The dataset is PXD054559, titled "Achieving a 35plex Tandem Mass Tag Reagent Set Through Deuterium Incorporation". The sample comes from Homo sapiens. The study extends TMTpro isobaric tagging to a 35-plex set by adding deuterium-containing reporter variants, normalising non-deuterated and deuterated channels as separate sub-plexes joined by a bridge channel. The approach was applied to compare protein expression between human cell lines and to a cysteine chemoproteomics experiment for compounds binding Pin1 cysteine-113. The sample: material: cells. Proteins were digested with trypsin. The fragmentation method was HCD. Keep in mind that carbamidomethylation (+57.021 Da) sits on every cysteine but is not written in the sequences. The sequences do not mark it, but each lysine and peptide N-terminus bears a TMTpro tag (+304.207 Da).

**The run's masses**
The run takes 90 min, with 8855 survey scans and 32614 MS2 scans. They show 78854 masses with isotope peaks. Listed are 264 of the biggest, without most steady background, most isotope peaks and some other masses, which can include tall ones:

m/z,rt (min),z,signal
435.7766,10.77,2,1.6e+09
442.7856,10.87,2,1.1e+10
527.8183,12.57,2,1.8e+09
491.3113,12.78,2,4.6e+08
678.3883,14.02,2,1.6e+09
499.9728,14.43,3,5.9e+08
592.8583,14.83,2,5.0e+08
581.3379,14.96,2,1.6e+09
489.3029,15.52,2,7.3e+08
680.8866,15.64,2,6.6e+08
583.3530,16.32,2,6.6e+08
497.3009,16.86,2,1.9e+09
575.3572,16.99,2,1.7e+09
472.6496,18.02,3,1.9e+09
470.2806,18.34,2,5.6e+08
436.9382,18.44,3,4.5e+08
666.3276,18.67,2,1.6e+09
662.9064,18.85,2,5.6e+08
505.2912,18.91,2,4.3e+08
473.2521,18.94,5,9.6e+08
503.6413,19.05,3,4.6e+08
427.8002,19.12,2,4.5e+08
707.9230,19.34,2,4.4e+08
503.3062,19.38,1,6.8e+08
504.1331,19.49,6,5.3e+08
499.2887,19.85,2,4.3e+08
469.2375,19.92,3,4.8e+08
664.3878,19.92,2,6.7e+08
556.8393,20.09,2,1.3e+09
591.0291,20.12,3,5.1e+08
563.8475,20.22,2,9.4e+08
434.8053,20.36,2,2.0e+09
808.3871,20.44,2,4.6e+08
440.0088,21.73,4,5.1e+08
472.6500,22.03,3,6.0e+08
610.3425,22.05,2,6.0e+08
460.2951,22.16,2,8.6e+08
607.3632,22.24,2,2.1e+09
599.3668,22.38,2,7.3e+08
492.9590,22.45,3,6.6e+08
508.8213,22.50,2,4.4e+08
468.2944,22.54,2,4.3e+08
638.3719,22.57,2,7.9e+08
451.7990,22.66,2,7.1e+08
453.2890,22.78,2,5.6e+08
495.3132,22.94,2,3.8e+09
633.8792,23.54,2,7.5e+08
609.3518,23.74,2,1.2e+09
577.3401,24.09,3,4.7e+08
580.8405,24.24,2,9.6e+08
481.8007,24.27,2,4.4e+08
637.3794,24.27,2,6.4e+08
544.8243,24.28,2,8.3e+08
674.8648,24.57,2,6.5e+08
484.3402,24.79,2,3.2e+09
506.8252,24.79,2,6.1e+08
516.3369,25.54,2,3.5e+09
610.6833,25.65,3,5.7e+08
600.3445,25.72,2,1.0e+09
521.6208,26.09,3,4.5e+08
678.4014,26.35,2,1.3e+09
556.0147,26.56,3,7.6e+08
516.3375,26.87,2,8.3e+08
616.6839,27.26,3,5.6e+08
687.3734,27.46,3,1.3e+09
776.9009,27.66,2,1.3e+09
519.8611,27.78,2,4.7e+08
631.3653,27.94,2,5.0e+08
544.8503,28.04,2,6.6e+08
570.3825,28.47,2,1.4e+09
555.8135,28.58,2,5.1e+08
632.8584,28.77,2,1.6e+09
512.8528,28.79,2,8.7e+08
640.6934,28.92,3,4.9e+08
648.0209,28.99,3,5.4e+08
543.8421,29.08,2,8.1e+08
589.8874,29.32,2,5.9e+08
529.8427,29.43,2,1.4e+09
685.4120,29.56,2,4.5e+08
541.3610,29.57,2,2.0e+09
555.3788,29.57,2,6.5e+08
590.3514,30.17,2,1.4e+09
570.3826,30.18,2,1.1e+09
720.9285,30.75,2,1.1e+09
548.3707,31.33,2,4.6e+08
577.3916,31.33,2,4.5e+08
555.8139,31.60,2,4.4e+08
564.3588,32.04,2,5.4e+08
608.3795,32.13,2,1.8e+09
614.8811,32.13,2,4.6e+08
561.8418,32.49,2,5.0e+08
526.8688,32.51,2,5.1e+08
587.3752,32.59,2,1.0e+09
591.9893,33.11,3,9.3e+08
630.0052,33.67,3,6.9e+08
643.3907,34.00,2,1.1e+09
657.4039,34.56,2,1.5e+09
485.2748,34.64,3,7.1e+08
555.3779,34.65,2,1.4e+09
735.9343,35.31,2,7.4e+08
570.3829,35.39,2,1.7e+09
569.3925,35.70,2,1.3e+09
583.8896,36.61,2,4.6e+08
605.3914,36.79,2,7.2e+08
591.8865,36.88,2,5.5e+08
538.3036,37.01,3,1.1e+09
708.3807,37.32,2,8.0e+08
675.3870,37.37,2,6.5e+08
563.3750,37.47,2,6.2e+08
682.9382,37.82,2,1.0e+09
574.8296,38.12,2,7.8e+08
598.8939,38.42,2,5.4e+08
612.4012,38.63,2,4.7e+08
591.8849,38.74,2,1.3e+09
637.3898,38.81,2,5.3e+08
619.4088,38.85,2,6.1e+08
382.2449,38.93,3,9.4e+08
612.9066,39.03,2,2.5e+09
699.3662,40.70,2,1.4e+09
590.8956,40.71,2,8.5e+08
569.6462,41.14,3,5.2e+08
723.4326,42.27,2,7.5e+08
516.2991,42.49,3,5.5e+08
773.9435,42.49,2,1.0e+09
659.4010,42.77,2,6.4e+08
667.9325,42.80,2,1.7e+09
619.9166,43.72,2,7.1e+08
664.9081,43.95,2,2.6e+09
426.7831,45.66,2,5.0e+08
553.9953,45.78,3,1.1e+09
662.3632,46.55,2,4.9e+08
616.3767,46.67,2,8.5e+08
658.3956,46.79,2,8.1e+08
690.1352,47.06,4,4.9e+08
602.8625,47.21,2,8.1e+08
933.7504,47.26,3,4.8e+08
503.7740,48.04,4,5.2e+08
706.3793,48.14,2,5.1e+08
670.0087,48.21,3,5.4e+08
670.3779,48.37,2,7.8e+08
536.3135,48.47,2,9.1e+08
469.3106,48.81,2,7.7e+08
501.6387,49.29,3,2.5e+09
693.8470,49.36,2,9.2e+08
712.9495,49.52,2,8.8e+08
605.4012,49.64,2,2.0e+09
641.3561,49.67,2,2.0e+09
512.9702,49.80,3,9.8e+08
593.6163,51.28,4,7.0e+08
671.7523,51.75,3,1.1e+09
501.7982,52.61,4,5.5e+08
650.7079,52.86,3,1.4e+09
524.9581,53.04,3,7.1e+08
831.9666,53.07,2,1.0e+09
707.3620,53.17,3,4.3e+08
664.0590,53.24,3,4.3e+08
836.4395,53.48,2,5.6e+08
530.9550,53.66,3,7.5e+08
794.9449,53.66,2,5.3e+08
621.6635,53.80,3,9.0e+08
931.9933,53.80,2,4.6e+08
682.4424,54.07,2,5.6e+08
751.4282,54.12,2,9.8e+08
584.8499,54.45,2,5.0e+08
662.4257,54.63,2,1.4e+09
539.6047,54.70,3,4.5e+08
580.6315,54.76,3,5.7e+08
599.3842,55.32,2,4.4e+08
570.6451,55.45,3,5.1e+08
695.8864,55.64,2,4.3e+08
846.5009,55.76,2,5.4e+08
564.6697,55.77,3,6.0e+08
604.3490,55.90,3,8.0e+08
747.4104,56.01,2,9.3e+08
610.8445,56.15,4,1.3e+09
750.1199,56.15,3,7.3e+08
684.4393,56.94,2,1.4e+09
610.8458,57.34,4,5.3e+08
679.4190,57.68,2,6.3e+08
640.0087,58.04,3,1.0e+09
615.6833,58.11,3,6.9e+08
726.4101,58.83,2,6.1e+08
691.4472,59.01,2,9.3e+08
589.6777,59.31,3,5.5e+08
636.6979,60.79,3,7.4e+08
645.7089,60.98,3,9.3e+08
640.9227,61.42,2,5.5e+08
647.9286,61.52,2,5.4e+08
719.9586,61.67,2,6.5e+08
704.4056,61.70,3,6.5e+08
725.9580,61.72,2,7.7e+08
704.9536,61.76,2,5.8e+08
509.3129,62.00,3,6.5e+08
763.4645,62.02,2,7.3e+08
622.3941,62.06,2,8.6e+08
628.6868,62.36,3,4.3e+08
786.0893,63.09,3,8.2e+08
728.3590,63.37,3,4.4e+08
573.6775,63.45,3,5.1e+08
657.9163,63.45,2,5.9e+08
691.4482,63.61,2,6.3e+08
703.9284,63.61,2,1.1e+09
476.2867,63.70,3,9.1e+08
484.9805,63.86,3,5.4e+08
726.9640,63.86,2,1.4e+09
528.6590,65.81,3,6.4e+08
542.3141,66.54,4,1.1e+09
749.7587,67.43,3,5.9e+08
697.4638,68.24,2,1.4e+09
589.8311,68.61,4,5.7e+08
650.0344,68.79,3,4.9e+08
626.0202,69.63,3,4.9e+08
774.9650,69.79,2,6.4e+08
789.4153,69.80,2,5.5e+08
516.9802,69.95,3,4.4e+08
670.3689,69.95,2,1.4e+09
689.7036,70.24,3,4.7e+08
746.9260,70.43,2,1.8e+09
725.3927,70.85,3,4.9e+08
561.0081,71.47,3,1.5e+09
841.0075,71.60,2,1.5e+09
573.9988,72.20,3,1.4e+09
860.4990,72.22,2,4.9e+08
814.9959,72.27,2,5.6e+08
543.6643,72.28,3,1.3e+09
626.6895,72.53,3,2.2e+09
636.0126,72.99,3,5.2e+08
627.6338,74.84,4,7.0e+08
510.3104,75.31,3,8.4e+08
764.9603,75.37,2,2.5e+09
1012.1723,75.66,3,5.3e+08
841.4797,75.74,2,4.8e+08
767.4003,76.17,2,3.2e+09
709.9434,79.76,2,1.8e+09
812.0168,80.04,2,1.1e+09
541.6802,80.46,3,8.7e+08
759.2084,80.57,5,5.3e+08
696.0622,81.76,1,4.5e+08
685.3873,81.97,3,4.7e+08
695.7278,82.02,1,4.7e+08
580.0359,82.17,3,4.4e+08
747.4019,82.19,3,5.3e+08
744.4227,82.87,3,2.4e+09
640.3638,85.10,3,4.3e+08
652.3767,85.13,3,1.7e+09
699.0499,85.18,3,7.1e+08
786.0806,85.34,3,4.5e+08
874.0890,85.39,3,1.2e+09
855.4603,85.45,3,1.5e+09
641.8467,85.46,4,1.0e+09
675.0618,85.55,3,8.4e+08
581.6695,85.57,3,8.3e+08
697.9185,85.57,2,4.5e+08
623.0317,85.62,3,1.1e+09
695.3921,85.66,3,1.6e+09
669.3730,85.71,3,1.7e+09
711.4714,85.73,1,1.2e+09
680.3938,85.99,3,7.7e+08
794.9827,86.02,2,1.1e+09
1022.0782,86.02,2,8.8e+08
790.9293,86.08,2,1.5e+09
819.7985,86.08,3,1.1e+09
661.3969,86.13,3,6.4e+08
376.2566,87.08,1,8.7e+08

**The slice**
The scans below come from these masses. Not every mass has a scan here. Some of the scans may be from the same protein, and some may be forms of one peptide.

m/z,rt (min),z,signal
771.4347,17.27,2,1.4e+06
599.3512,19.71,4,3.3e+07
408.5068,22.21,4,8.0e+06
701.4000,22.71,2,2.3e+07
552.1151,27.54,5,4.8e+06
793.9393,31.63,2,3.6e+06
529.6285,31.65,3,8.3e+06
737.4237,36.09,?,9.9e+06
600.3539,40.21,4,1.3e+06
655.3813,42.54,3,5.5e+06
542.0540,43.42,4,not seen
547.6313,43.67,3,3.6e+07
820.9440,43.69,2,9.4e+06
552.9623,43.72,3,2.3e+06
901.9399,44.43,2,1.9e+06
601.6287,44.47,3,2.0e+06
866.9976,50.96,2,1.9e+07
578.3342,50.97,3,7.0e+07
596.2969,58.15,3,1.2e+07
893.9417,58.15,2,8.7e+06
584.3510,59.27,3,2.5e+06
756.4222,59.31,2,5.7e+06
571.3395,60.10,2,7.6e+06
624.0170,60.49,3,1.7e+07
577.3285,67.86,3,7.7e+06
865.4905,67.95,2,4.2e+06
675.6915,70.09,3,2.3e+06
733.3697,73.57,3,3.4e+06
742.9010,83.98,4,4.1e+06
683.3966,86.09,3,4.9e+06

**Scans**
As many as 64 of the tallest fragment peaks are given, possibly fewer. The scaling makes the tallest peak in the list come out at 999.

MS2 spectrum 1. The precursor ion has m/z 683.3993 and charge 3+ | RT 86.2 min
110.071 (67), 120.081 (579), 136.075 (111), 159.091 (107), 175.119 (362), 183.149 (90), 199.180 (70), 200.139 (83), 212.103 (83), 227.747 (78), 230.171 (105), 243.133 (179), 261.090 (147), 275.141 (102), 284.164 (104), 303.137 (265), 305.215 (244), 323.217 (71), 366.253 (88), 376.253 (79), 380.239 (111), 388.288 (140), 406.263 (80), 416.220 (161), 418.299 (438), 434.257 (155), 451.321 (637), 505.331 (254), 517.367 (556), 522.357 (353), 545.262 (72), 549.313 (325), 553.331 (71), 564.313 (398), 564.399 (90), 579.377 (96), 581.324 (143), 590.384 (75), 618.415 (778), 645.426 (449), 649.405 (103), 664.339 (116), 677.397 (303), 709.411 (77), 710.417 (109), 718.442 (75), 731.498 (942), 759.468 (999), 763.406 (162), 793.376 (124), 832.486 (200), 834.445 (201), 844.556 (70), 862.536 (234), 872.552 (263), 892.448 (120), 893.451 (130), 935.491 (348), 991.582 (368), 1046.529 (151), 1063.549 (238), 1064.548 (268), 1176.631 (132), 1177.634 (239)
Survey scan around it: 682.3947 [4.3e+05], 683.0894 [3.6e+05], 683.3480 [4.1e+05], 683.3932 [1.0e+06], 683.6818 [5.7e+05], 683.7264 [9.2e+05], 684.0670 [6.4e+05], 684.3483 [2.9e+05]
Fragment annotation:
175.119	y1 +R
549.313	y4 +QFV
664.339	y5 +D
763.406	y6 +V
834.445	y7 +A
935.491	y8 +T
1063.549	y9 +Q
1176.631	y10 +I
418.299	b1 +L
517.367	b2 +V
645.426	b3 +Q
759.468	b4 +N
872.552	b5 +I
1046.529	y9-NH3
844.556	a5
677.397	parent-H2O+++
120.081	imm(F)
305.215	tag ion
1064.548	y9 13C
Potential peptides:
1. LVQNIIQTAVDQFVR: confident, 99%

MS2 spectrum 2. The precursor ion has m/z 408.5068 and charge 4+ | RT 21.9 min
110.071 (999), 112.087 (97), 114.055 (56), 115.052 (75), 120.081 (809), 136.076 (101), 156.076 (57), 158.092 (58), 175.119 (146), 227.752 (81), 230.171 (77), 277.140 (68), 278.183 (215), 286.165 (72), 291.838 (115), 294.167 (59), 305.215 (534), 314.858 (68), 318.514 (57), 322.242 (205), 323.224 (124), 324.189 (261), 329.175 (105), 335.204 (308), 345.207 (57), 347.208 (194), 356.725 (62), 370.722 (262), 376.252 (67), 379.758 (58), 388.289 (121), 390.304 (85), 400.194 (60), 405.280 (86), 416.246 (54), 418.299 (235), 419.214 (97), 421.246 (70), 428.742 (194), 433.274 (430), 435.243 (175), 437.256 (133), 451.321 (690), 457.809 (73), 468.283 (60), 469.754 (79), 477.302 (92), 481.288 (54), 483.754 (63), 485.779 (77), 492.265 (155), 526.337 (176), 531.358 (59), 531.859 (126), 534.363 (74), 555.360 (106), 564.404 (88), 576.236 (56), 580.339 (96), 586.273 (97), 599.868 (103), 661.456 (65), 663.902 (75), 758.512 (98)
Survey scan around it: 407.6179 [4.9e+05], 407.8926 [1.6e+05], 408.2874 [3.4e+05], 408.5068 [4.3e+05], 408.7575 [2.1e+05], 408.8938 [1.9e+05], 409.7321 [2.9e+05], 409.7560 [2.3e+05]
Fragment annotation:
451.321	y1 +K
564.404	y2 +L
661.456	y3 +P
758.512	y4 +P
379.758	y4++
457.809	y5++ +R
526.337	y6++ +H
599.868	y7++ +F
433.274	b1 +Q
580.339	b2 +F
437.256	b4++ +HR
291.838	b4+++
485.779	b5++ +P
324.189	b5+++
428.742	b4-NH3++
405.280	a1
294.167	int HR
110.071	imm(H)
112.087	imm(R-NH3)
120.081	imm(F)
305.215	tag ion
Potential peptides:
1. QFHRPPLK: confident, 99%

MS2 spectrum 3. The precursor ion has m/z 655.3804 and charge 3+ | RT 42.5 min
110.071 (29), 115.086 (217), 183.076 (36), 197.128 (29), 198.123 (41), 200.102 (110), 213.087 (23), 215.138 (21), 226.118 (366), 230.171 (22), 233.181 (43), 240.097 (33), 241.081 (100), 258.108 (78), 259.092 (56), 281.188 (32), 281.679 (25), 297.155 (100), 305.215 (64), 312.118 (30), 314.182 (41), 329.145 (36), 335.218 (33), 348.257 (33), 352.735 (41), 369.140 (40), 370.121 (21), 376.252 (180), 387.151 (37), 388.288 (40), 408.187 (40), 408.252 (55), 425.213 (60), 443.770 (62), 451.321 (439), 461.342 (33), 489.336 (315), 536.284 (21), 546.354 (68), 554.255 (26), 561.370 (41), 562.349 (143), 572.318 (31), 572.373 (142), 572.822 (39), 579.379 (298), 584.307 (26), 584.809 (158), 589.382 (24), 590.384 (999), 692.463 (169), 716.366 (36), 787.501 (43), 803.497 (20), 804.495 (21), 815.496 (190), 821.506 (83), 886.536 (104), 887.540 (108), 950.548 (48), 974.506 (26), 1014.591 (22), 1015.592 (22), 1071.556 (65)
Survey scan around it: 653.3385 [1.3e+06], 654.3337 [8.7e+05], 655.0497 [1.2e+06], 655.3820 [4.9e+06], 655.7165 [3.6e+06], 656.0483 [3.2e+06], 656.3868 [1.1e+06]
Fragment annotation:
451.321	y1 +K
579.379	y2 +Q
692.463	y3 +L
821.506	y4 +E
950.548	y5 +E
376.252	b1 +A
489.336	b2 +I
590.384	b3 +T
815.496	b5 +PQ
886.536	b6 +A
1014.591	b7 +Q
561.370	y2-H2O
562.349	y2-NH3
281.679	y2-NH3++
803.497	y4-H2O
572.373	b3-H2O
348.257	a1
461.342	a2
787.501	a5
197.128	int IT-H2O
198.123	int PQ-CO
200.102	int QA
215.138	int IT
226.118	int PQ
240.097	int QE-H2O
241.081	int EE-H2O
258.108	int QE
259.092	int EE
297.155	int PQA
329.145	int AQE
369.140	int QEE-H2O
387.151	int QEE
425.213	int PQAQ
554.255	int PQAQE
305.215	tag ion
804.495	y4-H2O 13C
887.540	b6 13C
1015.592	b7 13C
Potential peptides:
1. AITPQAQEELQK: confident, 99%

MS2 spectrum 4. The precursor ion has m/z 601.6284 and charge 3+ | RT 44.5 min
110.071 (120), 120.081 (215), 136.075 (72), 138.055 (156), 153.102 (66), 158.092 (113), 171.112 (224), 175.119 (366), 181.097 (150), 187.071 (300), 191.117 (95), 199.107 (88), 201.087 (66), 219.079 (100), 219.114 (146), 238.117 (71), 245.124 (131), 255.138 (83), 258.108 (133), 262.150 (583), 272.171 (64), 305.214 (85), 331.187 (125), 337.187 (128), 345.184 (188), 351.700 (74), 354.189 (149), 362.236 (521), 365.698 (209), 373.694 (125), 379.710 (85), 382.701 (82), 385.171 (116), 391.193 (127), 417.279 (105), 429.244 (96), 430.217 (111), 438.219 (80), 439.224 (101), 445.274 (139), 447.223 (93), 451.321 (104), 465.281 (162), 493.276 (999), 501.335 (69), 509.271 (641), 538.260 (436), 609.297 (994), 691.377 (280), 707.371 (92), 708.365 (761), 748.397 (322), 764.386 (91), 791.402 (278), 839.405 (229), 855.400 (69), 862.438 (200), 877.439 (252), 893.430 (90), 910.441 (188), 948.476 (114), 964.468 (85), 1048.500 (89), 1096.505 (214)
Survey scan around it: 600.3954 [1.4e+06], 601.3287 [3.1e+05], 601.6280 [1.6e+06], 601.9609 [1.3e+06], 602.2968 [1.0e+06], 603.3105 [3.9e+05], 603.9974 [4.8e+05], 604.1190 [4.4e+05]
Fragment annotation:
175.119	y1 +R
262.150	y2 +S
391.193	y3 +E
538.260	y4 +F
609.297	y5 +A
708.365	y6 +V
839.405	y7 +M
910.441	y8 +A
1096.505	y10 +GE
362.236	b1 +G
509.271	b2 +M[+15.9949]
707.371	b4 +PT
764.386	b5 +G
893.430	b6 +E
964.468	b7 +A
158.092	y1-NH3
245.124	y2-NH3
445.274	b2-CH4SO
171.112	int VA
181.097	int PT-H2O
187.071	int GE
191.117	int AF-CO
199.107	int PT
201.087	int EA
219.114	int AF
258.108	int GEA
385.171	int PTGE
447.223	int VAFE
120.081	imm(F)
305.214	tag ion
Potential peptides:
1. GM[+15.9949]PTGEAMVAFESR: confident, 99%

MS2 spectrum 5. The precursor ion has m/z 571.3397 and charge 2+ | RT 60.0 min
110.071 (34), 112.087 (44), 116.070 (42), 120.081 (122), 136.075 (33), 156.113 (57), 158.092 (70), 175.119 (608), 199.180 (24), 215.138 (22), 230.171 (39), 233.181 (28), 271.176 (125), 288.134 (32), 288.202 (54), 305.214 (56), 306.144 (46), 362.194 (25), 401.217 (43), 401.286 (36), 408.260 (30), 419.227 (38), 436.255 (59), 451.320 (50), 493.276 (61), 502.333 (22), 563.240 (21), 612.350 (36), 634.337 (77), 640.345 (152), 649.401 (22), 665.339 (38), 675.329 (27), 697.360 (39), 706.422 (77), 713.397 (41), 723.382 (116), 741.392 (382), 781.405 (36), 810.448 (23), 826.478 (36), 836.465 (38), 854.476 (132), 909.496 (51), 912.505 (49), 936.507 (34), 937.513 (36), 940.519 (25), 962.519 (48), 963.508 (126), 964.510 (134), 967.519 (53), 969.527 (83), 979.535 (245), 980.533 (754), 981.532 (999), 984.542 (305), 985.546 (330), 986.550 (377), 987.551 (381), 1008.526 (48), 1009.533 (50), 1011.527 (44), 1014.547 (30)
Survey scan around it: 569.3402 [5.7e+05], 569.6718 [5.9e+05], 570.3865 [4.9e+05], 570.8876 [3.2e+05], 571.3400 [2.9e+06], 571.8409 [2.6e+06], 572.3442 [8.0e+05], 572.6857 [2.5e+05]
Fragment annotation:
175.119	y1 +R
288.202	y2 +I
401.286	y3 +I
502.333	y4 +T
649.401	y5 +F
706.422	y6 +G
436.255	b1 +M
493.276	b2 +G
640.345	b3 +F
741.392	b4 +T
854.476	b5 +I
158.092	y1-NH3
271.176	y2-NH3
723.382	b4-H2O
836.465	b5-H2O
408.260	a1
612.350	a3
713.397	a4
826.478	a5
288.134	int GFT-H2O
306.144	int GFT
419.227	int GFTI
112.087	imm(R-NH3)
120.081	imm(F)
305.214	tag ion
Potential peptides:
1. MGFTIIR: confident, 99%

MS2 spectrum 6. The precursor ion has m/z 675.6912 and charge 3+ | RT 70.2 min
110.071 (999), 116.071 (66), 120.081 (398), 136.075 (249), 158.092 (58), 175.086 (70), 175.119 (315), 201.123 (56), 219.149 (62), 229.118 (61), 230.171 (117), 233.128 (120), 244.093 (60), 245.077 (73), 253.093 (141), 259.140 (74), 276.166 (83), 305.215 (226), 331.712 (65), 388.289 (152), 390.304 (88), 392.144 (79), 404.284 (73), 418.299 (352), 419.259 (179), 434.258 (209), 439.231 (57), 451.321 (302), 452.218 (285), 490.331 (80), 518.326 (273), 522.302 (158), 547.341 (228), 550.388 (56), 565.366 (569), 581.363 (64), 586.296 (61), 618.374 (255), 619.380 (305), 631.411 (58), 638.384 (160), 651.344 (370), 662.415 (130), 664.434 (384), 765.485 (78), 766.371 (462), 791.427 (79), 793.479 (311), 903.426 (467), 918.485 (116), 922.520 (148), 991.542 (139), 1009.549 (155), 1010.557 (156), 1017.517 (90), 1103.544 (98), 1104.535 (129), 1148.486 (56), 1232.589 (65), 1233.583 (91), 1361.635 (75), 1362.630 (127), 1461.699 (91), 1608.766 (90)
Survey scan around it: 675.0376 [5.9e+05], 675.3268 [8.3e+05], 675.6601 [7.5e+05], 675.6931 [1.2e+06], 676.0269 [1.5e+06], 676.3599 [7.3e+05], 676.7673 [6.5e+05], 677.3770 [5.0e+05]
Fragment annotation:
175.119	y1 +R
276.166	y2 +T
522.302	y4 +FV
651.344	y5 +E
766.371	y6 +D
903.426	y7 +H
452.218	y7++
1103.544	y9 +SI
1232.589	y10 +E
1361.635	y11 +E
418.299	b1 +L
565.366	b2 +F
664.434	b3 +V
793.479	b4 +E
922.520	b5 +E
1009.549	b6 +S
158.092	y1-NH3
259.140	y2-NH3
991.542	b6-H2O
390.304	a1
765.485	a4
201.123	int SI
229.118	int VE
245.077	int DE
253.093	int HD
392.144	int DEF
110.071	imm(H)
120.081	imm(F)
305.215	tag ion
1010.557	b6 13C
1233.583	y10 13C
Potential peptides:
1. LFVEESIHDEFVTR: confident, 99%

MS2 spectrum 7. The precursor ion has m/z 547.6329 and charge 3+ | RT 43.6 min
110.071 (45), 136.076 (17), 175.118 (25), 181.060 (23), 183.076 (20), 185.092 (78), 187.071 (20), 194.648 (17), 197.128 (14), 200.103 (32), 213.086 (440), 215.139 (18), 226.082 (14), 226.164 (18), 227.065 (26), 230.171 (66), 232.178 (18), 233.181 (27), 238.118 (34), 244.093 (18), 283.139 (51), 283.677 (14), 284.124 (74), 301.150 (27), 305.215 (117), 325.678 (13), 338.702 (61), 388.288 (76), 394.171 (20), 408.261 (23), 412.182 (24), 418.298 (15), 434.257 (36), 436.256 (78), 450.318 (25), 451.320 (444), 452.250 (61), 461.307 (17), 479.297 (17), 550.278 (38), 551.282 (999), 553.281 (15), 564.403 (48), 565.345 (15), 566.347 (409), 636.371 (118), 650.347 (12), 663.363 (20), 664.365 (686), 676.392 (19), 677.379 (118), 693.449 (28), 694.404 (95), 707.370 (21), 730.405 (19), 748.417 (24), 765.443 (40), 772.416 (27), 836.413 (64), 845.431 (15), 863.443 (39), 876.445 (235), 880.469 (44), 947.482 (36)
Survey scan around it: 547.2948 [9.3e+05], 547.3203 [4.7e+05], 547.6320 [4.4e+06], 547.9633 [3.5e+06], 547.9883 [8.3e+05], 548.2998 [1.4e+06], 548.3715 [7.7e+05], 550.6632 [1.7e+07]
Fragment annotation:
451.320	y1 +K
226.164	y1++
566.347	y2 +D
283.677	y2++
694.404	y3 +Q
765.443	y4 +A
880.469	y5 +D
436.256	b1 +M
551.282	b2 +D
664.365	b3 +L
876.445	b5 +PD
947.482	b6 +A
676.392	y3-H2O
677.379	y3-NH3
338.702	y3-H2O++
748.417	y4-NH3
863.443	y5-NH3
408.261	a1
636.371	a3
185.092	int PD-CO
187.071	int DA
200.103	int AQ
213.086	int PD
244.093	int QD
284.124	int PDA
412.182	int PDAQ
305.215	tag ion
Potential peptides:
1. MDLPDAQDK: confident, 99%

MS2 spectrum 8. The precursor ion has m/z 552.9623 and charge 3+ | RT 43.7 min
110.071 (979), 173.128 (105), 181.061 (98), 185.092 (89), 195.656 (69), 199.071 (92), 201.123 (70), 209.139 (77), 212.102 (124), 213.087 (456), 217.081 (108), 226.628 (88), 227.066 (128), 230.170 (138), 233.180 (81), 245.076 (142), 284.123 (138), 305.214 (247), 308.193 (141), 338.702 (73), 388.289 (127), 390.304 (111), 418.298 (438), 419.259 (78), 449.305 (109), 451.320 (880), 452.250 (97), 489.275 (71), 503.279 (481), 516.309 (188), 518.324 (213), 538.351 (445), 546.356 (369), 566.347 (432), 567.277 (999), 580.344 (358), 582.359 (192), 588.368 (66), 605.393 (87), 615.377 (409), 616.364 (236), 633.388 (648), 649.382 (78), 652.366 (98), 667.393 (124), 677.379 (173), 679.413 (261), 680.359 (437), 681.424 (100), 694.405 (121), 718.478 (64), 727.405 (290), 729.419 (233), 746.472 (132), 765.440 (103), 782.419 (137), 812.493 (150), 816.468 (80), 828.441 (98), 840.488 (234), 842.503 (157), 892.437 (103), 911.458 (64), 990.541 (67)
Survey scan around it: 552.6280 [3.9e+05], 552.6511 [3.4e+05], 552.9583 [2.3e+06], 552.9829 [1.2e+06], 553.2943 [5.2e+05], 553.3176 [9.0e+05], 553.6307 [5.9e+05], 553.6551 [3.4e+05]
Compared with scan 7, the neutral mass is about 15.99 Da heavier. Shared peaks include that scan's y1, y2, y3 and y4. Moved by the same mass: that scan's b1 to 452.250, b2 to 567.277, b3 to 680.359, b5 to 892.437.
Fragment annotation:
451.320	y1 +K
566.347	y2 +D
694.405	y3 +Q
765.440	y4 +A
452.250	b1 +M[+15.9949]
567.277	b2 +D
680.359	b3 +L
892.437	b5 +PD
677.379	y3-NH3
338.702	y3-H2O++
503.279	b2-CH4SO
616.364	b3-CH4SO
828.441	b5-CH4SO
652.366	a3
284.123	int PDA
305.214	tag ion
Potential peptides:
1. M[+15.9949]DLPDAQDK: confident, 99%

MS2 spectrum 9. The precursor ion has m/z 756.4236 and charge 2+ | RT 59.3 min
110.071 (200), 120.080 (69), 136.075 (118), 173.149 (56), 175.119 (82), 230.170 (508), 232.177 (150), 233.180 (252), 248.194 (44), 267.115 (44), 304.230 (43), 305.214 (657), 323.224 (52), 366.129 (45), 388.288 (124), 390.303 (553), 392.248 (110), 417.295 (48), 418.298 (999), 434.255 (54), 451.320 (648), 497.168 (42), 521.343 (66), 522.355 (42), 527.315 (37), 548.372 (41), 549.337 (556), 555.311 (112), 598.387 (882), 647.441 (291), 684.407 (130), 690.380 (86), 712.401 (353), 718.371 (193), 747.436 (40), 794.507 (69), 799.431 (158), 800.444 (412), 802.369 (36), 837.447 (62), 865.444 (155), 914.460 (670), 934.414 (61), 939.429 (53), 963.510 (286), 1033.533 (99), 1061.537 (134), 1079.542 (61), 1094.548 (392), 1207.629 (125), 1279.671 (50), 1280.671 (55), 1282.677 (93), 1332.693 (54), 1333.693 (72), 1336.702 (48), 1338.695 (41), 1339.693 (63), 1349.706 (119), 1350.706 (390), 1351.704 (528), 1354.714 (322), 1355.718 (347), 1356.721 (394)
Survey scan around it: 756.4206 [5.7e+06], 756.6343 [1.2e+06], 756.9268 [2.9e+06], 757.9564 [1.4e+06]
Fragment annotation:
451.320	y1 +K
598.387	y2 +F
800.444	y4 +SD
963.510	y5 +Y
1094.548	y6 +M
418.298	b1 +I
549.337	b2 +M
712.401	b3 +Y
799.431	b4 +S
914.460	b5 +D
1061.537	b6 +F
390.303	a1
521.343	a2
684.407	a3
1033.533	a6
366.129	int YSD
497.168	int MYSD
120.080	imm(F)
136.075	imm(Y)
305.214	tag ion
Potential peptides:
1. IMYSDFK: confident, 99%

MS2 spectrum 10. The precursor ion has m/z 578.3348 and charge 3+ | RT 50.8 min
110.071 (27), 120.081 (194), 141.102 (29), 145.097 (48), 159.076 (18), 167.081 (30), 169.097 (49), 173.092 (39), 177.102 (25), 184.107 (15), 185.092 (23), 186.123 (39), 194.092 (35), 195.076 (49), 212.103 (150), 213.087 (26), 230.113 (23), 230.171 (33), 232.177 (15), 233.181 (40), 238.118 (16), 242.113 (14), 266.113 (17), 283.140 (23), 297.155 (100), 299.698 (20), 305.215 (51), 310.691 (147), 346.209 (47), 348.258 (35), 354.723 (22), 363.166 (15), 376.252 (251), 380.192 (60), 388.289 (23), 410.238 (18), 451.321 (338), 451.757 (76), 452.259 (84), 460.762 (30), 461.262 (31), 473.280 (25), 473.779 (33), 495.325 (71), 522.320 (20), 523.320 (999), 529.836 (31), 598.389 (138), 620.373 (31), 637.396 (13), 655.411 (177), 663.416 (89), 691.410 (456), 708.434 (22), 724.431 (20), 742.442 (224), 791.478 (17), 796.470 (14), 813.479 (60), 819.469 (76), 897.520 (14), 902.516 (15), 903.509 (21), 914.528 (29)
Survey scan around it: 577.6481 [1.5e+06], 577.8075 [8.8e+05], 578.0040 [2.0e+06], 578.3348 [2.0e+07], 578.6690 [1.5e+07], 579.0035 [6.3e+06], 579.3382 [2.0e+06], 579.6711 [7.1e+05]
Fragment annotation:
451.321	y1 +K
598.389	y2 +F
299.698	y2++
655.411	y3 +G
742.442	y4 +S
813.479	y5 +A
914.528	y6 +T
376.252	b1 +A
523.320	b2 +F
620.373	b3 +P
691.410	b4 +A
819.469	b5 +Q
637.396	y3-H2O
724.431	y4-H2O
348.258	a1
495.325	a2
663.416	a4
791.478	a5
141.102	int PA-CO
145.097	int TA-CO
159.076	int AS
169.097	int PA
173.092	int TA
212.103	int QT-H2O
230.113	int QT
297.155	int PAQ
363.166	int ASGF
120.081	imm(F)
305.215	tag ion
Potential peptides:
1. AFPAQTASGFK: confident, 99%

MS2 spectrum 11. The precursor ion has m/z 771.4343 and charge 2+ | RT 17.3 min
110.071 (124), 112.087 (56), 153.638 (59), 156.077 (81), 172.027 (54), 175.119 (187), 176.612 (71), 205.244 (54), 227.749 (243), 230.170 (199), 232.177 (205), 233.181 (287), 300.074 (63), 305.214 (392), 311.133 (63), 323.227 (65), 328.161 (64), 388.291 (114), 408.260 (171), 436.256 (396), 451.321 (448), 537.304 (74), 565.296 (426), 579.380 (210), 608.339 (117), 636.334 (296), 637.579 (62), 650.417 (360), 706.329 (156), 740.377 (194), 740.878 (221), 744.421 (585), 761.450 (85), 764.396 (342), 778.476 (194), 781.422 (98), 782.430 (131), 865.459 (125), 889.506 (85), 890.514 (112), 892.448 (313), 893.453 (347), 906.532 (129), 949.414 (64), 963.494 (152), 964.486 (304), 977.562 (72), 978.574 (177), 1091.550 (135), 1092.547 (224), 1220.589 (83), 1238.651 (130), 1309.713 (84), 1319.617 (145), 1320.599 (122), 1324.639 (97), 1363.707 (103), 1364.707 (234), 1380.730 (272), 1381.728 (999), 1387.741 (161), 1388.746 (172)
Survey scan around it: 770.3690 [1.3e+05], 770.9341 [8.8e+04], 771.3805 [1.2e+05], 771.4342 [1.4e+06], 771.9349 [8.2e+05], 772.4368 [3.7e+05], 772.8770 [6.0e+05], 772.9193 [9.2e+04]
Fragment annotation:
451.321	y1 +K
579.380	y2 +Q
650.417	y3 +A
778.476	y4 +Q
906.532	y5 +Q
977.562	y6 +A
436.256	b1 +M
565.296	b2 +E
636.334	b3 +A
764.396	b4 +Q
892.448	b5 +Q
963.494	b6 +A
1091.550	b7 +Q
761.450	y4-NH3
889.506	y5-NH3
408.260	a1
537.304	a2
608.339	a3
328.161	int AQQ
305.214	tag ion
893.453	b5 13C
Potential peptides:
1. MEAQQAQK: confident, 99%

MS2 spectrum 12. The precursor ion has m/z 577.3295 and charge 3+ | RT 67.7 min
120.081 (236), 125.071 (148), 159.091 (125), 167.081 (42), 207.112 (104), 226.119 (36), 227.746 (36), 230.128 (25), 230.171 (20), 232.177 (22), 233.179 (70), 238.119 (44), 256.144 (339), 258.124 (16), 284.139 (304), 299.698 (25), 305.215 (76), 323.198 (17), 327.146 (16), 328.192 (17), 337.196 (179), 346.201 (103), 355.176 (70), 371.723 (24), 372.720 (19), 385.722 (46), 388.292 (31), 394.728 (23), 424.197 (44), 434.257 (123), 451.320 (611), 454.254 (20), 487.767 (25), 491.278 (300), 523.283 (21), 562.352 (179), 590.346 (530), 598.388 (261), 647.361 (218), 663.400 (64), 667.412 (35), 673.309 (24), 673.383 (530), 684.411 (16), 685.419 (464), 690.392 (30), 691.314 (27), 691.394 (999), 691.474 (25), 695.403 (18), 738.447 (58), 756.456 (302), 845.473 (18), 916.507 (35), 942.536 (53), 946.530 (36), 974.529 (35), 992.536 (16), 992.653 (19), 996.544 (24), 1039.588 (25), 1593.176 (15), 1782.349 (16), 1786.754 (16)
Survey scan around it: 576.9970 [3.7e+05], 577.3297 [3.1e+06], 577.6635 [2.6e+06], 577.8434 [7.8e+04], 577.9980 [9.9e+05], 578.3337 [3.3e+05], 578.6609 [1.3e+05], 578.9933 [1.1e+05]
Fragment annotation:
451.320	y1 +K
598.388	y2 +F
299.698	y2++
685.419	y3 +S
756.456	y4 +A
942.536	y5 +W
1039.588	y6 +P
434.257	b1 +E
491.278	b2 +G
590.346	b3 +V
691.394	b4 +T
974.529	b6 +PW
667.412	y3-H2O
738.447	y4-H2O
673.383	b4-H2O
562.352	a3
663.400	a4
946.530	a6
230.128	int WA-CO
256.144	int PW-CO
258.124	int WA
284.139	int PW
355.176	int PWA
120.081	imm(F)
159.091	imm(W)
305.215	tag ion
Potential peptides:
1. EGVTPWASFK: confident, 99%

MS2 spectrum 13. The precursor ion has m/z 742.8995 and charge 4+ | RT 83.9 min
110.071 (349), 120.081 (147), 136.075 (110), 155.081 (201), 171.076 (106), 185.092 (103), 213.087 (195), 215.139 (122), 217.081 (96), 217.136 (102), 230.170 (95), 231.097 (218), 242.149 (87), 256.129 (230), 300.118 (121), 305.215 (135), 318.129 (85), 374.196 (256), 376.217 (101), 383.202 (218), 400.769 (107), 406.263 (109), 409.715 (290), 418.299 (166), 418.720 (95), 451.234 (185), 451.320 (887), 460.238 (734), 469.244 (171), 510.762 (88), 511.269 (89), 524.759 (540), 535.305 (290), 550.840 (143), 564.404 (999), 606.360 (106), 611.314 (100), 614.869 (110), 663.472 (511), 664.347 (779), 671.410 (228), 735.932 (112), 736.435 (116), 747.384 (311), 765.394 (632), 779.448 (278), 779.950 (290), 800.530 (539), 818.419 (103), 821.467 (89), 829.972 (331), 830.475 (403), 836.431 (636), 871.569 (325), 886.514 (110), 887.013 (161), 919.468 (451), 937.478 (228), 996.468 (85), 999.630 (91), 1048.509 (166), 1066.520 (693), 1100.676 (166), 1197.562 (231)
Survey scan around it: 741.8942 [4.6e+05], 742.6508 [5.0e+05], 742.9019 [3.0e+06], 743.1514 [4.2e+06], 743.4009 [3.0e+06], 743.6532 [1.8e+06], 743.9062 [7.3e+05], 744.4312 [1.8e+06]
Fragment annotation:
451.320	y1 +K
564.404	y2 +I
663.472	y3 +V
800.530	y4 +H
400.769	y4++
871.569	y5 +A
999.630	y6 +Q
1100.676	y7 +T
550.840	y7++
614.869	y8++ +Q
671.410	y9++ +L
735.932	y10++ +E
779.448	y11++ +S
829.972	y12++ +T
886.514	y13++ +L
406.263	b1 +T
535.305	b2 +E
664.347	b3 +E
765.394	b4 +T
836.431	b5 +A
937.478	b6 +T
1066.520	b7 +E
1197.562	b8 +M
606.360	y8-NH3++
821.467	y12-NH3++
747.384	b4-H2O
818.419	b5-H2O
919.468	b6-H2O
1048.509	b7-H2O
213.087	int ET-H2O
215.139	int LT
217.081	int SE
231.097	int ET
242.149	int LQ
300.118	int TSE-H2O
318.129	int TSE
110.071	imm(H)
305.215	tag ion
736.435	y10++ 13C
779.950	y11++ 13C
830.475	y12++ 13C
887.013	y13++ 13C
Potential peptides:
1. TEETATEMLTSELQTQAHVIK: confident, 99%

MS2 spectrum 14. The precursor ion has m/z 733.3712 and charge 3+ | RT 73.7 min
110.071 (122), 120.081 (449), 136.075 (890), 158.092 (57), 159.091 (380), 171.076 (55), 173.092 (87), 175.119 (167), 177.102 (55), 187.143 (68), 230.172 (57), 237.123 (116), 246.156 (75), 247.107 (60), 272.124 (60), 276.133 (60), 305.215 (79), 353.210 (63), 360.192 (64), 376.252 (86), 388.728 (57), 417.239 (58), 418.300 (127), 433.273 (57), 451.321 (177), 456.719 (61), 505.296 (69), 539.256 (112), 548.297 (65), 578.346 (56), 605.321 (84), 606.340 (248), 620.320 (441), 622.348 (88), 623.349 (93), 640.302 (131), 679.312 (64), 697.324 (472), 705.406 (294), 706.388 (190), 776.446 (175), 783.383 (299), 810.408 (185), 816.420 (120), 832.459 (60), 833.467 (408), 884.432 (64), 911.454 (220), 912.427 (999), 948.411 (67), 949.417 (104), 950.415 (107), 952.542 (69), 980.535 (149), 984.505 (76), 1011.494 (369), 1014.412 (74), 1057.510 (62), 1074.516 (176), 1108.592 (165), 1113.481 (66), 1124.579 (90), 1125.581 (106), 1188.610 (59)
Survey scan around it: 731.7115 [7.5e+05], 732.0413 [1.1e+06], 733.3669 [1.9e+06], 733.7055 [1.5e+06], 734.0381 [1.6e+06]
Fragment annotation:
175.119	y1 +R
539.256	y5
640.302	y6 +T
697.324	y7 +G
810.408	y8 +I
911.454	y9 +T
1074.516	y10 +Y
376.252	b1 +A
505.296	b2 +E
620.320	b3 +D
783.383	b4 +Y
912.427	b5 +E
1011.494	b6 +V
1124.579	b7 +L
158.092	y1-NH3
679.312	y7-H2O
884.432	a5
136.075	imm(Y)
305.215	tag ion
1125.581	b7 13C
Potential peptides:
1. AEDYEVLYTIGTGSYGR: confident, 99%

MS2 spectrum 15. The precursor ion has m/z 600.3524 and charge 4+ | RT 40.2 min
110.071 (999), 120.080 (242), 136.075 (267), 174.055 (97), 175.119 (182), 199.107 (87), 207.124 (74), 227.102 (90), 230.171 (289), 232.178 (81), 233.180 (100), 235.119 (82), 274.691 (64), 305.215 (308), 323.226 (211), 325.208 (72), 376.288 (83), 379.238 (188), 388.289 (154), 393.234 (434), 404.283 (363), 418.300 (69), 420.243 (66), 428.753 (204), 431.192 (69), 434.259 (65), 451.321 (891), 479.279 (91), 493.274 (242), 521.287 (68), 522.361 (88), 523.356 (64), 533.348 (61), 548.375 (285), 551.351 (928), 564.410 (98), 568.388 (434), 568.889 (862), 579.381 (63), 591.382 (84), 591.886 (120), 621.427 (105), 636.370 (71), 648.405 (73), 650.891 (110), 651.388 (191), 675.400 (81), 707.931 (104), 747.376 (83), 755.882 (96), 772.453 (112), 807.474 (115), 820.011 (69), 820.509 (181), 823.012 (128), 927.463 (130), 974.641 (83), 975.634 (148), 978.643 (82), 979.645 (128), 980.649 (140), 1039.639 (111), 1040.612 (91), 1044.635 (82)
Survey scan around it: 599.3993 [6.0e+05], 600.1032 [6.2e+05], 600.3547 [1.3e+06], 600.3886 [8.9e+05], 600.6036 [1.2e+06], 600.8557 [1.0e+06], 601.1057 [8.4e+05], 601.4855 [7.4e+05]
Fragment annotation:
451.321	y1 +K
650.891	y6++
434.259	y6+++
807.474	y9++ +AEI
404.283	b1 +V
551.351	b2 +F
648.405	b3 +P
393.234	b4++ +H
428.753	b5++ +A
493.274	b6++ +E
980.649	y3-H2O
533.348	b2-H2O
376.288	a1
523.356	a2
207.124	int PH-CO
235.119	int PH
110.071	imm(H)
120.080	imm(F)
305.215	tag ion
Potential peptides:
1. VFPHAEISQSDKK: confident, 99%

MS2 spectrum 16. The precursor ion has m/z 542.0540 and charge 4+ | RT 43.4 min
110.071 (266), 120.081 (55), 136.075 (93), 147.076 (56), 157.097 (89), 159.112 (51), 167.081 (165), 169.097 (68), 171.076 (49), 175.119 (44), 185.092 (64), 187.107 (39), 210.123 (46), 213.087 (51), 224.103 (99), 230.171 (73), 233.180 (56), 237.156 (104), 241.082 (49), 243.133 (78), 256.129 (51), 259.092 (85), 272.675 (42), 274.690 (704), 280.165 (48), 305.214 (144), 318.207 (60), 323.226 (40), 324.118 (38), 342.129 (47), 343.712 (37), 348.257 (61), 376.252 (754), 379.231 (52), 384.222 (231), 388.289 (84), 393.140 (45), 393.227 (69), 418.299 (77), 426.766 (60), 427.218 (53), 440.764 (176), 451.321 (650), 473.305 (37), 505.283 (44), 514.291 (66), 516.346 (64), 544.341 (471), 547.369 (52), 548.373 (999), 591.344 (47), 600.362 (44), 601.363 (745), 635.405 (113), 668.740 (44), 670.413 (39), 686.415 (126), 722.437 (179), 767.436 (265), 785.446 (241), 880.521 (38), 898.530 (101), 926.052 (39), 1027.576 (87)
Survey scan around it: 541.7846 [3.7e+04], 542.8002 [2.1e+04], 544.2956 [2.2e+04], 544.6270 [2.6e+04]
Fragment annotation:
451.321	y1 +K
548.373	y2 +P
274.690	y2++
635.405	y3 +S
318.207	y3++
722.437	y4 +S
376.252	b1 +A
473.305	b2 +P
544.341	b3 +A
601.363	b4 +G
785.446	b6 +PS
898.530	b7 +L
1027.576	b8 +E
767.436	b6-H2O
880.521	b7-H2O
348.257	a1
516.346	a3
157.097	int PS-CO
159.112	int SV-CO
167.081	int PS-H2O
169.097	int PA
185.092	int PS
187.107	int SV
241.082	int EE-H2O
243.133	int LE
259.092	int EE
427.218	int PSLE
305.214	tag ion
Potential peptides:
1. APAGPSLEETSVSSPK: confident, 99%

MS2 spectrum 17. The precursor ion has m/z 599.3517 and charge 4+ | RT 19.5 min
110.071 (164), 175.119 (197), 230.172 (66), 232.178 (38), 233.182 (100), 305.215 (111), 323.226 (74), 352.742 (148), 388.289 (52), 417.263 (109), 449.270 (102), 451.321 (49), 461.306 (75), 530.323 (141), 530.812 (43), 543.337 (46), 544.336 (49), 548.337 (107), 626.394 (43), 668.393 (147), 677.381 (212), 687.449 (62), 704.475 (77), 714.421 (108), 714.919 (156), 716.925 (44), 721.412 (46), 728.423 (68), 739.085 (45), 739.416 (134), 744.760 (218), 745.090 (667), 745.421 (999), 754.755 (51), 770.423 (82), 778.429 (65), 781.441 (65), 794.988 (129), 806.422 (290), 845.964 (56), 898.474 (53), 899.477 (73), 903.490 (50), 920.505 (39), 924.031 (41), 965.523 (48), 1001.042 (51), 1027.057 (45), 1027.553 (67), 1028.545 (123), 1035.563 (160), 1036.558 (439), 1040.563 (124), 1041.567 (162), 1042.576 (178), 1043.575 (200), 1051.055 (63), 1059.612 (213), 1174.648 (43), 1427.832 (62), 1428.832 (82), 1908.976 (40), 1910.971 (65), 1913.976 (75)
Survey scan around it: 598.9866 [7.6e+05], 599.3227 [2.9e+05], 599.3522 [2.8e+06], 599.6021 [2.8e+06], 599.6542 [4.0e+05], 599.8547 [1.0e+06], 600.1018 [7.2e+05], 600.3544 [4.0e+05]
Fragment annotation:
175.119	y1 +R
704.475	y3 +PK
352.742	y3++
417.263	y4++ +E
1059.612	y6 +PE
794.988	y8++ +PK
530.323	y8+++
924.031	y10++ +EE
449.270	b2 +GS
548.337	b3 +V
677.381	b4 +E
806.422	b5 +E
668.393	b7++ +PK
716.925	b8++ +P
781.441	b9++ +E
845.964	b10++ +E
687.449	y3-NH3
778.429	a5
305.215	tag ion
Potential peptides:
1. GSVEEPKPEEPKR: confident, 99%

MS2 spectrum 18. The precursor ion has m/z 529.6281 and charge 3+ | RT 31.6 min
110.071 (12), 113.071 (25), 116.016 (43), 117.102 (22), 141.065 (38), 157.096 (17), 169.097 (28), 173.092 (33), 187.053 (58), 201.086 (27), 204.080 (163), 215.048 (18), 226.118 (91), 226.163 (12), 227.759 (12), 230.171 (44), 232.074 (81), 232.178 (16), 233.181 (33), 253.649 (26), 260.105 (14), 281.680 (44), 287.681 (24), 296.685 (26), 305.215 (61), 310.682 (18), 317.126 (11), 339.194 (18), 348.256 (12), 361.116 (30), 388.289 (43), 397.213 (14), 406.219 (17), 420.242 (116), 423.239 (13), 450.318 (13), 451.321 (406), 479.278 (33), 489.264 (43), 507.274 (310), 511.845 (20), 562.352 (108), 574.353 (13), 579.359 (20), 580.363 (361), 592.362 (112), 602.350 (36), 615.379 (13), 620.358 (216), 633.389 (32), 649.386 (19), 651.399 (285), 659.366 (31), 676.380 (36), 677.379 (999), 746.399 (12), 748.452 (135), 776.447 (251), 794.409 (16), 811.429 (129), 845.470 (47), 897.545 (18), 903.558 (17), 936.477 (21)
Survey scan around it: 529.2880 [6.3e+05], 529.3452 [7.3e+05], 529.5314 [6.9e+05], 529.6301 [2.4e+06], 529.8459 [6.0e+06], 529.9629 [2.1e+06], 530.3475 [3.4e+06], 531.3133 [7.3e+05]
Fragment annotation:
451.321	y1 +K
226.163	y1++
580.363	y2 +E
651.399	y3 +A
811.429	y4 +C
406.219	y4++
420.242	b1 +D
507.274	b2 +S
620.358	b3 +I
677.379	b4 +G
776.447	b5 +V
936.477	b6 +C
562.352	y2-H2O
281.680	y2-H2O++
633.389	y3-H2O
794.409	y4-NH3
397.213	y4-H2O++
489.264	b2-H2O
602.350	b3-H2O
659.366	b4-H2O
479.278	a2
592.362	a3
649.386	a4
748.452	a5
157.096	int GV
173.092	int AE-CO
201.086	int AE
204.080	int CA-CO
232.074	int CA
260.105	int VC
317.126	int GVC
361.116	int CAE
305.215	tag ion
Potential peptides:
1. DSIGVCAEK: confident, 99%

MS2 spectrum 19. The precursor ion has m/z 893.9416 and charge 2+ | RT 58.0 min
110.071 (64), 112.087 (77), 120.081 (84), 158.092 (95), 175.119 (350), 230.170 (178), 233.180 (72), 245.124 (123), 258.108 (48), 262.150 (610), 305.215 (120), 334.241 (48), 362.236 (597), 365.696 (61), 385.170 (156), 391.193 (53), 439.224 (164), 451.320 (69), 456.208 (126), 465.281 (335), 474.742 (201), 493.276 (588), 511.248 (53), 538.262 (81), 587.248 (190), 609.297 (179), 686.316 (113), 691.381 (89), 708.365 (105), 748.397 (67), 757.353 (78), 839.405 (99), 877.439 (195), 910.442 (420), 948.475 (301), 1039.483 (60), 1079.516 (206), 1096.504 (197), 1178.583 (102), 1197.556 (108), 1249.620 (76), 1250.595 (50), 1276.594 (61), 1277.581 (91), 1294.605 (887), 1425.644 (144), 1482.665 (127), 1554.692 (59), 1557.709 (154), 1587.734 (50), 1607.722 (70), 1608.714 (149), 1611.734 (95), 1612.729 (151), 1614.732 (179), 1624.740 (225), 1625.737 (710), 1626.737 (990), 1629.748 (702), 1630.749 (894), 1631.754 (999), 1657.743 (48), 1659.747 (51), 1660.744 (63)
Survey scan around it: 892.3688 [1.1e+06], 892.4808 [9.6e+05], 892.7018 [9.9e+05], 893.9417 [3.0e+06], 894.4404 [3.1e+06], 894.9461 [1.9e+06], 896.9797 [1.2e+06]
Against scan 4, this peptide measures about 15.99 Da lighter. The peaks in common include that scan's y2, y3, y4, y5, y6, y7, y8 and y10. Shifted by that mass: that scan's b2 to 493.276, b4 to 691.381, b5 to 748.397, b6 to 877.439, b7 to 948.475.
Fragment annotation:
175.119	y1 +R
262.150	y2 +S
391.193	y3 +E
538.262	y4 +F
609.297	y5 +A
708.365	y6 +V
839.405	y7 +M
910.442	y8 +A
1039.483	y9 +E
1096.504	y10 +G
1197.556	y11 +T
1294.605	y12 +P
1425.644	y13 +M
362.236	b1 +G
493.276	b2 +M
691.381	b4 +PT
748.397	b5 +G
877.439	b6 +E
948.475	b7 +A
1079.516	b8 +M
1178.583	b9 +V
1249.620	b10 +A
158.092	y1-NH3
245.124	y2-NH3
1276.594	y12-H2O
1277.581	y12-NH3
334.241	a1
465.281	a2
258.108	int GEA
385.170	int PTGE
456.208	int PTGEA
587.248	int PTGEAM
112.087	imm(R-NH3)
120.081	imm(F)
305.215	tag ion
Potential peptides:
1. GMPTGEAMVAFESR: confident, 99%

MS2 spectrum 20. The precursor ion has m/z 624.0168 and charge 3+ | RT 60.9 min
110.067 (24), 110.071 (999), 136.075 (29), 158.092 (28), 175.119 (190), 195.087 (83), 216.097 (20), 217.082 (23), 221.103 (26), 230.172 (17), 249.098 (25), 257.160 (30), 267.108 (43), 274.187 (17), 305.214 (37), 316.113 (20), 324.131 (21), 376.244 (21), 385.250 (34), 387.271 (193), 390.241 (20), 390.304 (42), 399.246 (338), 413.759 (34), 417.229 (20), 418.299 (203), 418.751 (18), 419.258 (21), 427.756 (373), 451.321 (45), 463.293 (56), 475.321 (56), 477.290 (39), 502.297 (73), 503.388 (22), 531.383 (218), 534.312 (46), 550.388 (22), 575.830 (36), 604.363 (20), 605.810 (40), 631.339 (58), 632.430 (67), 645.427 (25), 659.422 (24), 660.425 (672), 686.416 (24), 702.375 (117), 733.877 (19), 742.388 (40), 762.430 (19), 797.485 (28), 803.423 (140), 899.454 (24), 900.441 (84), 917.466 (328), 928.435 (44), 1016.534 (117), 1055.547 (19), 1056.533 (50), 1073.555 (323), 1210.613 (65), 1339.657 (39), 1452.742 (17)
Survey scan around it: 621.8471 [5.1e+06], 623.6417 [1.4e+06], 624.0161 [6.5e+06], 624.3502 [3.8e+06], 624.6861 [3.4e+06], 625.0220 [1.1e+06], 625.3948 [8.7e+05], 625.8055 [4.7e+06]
Fragment annotation:
175.119	y1 +R
274.187	y2 +V
387.271	y3 +L
502.297	y4 +D
631.339	y5 +E
702.375	y6 +A
803.423	y7 +T
917.466	y8 +N
1016.534	y9 +V
1073.555	y10 +G
1210.613	y11 +H
605.810	y11++
1339.657	y12 +E
1452.742	y13 +I
418.299	b1 +L
531.383	b2 +I
660.425	b3 +E
797.485	b4 +H
399.246	b4++
427.756	b5++ +G
477.290	b6++ +V
534.312	b7++ +N
742.388	b11++
158.092	y1-NH3
257.160	y2-NH3
899.454	y8-H2O
900.441	y8-NH3
1055.547	y10-H2O
1056.533	y10-NH3
390.241	b4-H2O++
418.751	b5-H2O++
575.830	b8-H2O++
733.877	b11-NH3++
390.304	a1
503.388	a2
632.430	a3
195.087	int HG
216.097	int NT
249.098	int EH-H2O
267.108	int EH
316.113	int AED
324.131	int EHG
110.071	imm(H)
305.214	tag ion
Potential peptides:
1. LIEHGVNTAEDLVR: confident, 99%

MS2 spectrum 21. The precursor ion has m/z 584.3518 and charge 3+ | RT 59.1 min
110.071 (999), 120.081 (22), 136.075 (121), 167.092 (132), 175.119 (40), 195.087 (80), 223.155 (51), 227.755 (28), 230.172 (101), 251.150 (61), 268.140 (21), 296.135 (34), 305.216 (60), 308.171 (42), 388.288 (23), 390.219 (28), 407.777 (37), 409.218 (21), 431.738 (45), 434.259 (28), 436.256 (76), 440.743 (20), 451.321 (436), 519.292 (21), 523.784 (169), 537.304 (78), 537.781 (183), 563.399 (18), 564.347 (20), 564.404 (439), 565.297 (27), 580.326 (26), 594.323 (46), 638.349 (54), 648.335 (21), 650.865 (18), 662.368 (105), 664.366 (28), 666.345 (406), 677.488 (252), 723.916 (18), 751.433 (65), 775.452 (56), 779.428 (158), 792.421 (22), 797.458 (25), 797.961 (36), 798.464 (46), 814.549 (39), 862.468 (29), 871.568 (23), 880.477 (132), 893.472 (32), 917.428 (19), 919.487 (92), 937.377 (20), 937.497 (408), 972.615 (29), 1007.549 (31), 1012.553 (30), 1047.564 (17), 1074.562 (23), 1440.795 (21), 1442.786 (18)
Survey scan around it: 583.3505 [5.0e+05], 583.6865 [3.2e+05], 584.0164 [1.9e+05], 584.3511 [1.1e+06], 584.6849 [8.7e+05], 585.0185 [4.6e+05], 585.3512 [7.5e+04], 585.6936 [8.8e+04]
Fragment annotation:
451.321	y1 +K
564.404	y2 +I
677.488	y3 +L
814.549	y4 +H
407.777	y4++
871.568	y5 +G
972.615	y6 +T
436.256	b1 +M
537.304	b2 +T
666.345	b3 +E
779.428	b4 +I
880.477	b5 +T
937.497	b6 +G
1074.562	b7 +H
537.781	b7++
594.323	b8++ +L
650.865	b9++ +I
519.292	b2-H2O
648.335	b3-H2O
862.468	b5-H2O
919.487	b6-H2O
638.349	a3
751.433	a4
167.092	int GH-CO
195.087	int GH
223.155	int HL-CO
251.150	int HL
296.135	int TGH
308.171	int GHL
409.218	int ITGH
110.071	imm(H)
305.216	tag ion
Potential peptides:
1. MTEITGHLIK: confident, 99%

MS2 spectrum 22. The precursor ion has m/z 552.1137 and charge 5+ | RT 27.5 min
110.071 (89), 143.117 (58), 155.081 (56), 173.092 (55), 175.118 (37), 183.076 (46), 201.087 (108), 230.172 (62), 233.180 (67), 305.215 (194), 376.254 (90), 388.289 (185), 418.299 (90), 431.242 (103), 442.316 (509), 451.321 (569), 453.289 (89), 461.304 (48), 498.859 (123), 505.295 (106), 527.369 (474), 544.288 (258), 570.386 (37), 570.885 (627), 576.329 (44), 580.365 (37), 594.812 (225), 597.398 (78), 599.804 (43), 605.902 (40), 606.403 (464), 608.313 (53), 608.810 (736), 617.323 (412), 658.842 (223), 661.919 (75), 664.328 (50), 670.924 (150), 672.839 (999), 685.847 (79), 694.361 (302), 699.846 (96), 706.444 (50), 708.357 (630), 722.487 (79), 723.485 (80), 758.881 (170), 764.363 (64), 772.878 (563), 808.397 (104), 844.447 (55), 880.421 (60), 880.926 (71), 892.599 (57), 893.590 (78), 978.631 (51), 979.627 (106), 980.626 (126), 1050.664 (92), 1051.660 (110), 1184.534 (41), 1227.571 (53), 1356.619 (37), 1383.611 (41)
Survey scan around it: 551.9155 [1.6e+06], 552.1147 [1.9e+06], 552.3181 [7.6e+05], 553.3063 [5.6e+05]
Fragment annotation:
451.321	y1 +K
442.316	y2++ +K
498.859	y3++ +L
527.369	y4++ +G
570.885	y5++ +S
606.403	y6++ +A
670.924	y7++ +E
706.444	y8++ +A
376.254	b1 +A
505.295	b2 +E
576.329	b3 +A
431.242	b5++ +ER
544.288	b7++ +PE
608.810	b8++ +E
672.839	b9++ +Q
708.357	b10++ +A
772.878	b11++ +E
808.397	b12++ +A
880.421	b14++ +SG
597.398	y6-H2O++
661.919	y7-H2O++
844.447	b5-NH3
599.804	b8-H2O++
664.328	b9-NH3++
699.846	b10-NH3++
764.363	b11-NH3++
173.092	int EA-CO
183.076	int EA-H2O
201.087	int EA
305.215	tag ion
880.926	b14++ 13C
Potential peptides:
1. AEAERPEEQAEASGLKK isolated at M+1: confident, 99%

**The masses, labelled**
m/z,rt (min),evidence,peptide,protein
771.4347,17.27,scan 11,MEAQQAQK,AKAP12
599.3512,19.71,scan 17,GSVEEPKPEEPKR,AKAP12
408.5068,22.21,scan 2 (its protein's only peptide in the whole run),QFHRPPLK,TAF1L (or a close relative) (rests on one peptide)
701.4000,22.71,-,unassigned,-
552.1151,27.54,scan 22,AEAERPEEQAEASGLKK isolated at M+1,AKAP12
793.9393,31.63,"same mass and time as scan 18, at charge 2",DSIGVCAEK,CRLF3
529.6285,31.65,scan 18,DSIGVCAEK,CRLF3
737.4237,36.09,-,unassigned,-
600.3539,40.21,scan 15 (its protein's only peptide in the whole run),VFPHAEISQSDKK,ATAD2B (rests on one peptide)
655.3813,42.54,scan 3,AITPQAQEELQK,AKAP12
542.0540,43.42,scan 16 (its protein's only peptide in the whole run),APAGPSLEETSVSSPK,HEATR6 (rests on one peptide)
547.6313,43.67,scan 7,MDLPDAQDK,GTPBP10
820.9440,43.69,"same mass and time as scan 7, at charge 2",MDLPDAQDK,GTPBP10
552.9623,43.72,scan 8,M[+15.9949]DLPDAQDK,GTPBP10
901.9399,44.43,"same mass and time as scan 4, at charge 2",GM[+15.9949]PTGEAMVAFESR,RBM12
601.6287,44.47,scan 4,GM[+15.9949]PTGEAMVAFESR,RBM12
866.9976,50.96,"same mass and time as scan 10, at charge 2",AFPAQTASGFK,BAIAP2
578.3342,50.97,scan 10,AFPAQTASGFK,BAIAP2
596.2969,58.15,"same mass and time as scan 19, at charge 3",GMPTGEAMVAFESR,RBM12
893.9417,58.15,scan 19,GMPTGEAMVAFESR,RBM12
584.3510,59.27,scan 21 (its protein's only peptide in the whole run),MTEITGHLIK,SANBR (rests on one peptide)
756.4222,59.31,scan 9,IMYSDFK,GTPBP10
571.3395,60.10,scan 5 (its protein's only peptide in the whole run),MGFTIIR,ARHGAP10 (rests on one peptide)
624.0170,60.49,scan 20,LIEHGVNTAEDLVR,CRLF3
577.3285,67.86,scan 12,EGVTPWASFK,AKAP12
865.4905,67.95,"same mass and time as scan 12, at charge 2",EGVTPWASFK,AKAP12
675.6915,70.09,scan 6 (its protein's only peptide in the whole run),LFVEESIHDEFVTR,ALDH1L2 (rests on one peptide)
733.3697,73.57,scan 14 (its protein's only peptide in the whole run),AEDYEVLYTIGTGSYGR,NEK2 (rests on one peptide)
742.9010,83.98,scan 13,TEETATEMLTSELQTQAHVIK,AKAP12
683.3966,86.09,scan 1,LVQNIIQTAVDQFVR,AKAP12

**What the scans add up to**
- Scans 1, 3, 11, 12, 13, 17 and 22: 7 peptides of A-kinase anchor protein 12 (AKAP12, Q02952). These scans cover residues 605-614, 659-671, 860-867, 1072-1088, 1549-1584 and 1758-1769 of its 1782 residues.
- Scans 7, 8 and 9: 2 peptides of GTP-binding protein 10 (GTPBP10, A4D1E9). These scans cover residues 190-196 and 280-288 of its 387 residues.
- Scans 18 and 20: 2 peptides of Cytokine receptor-like factor 3 (CRLF3, Q8IUI8). These scans cover residues 98-111 and 331-339 of its 442 residues.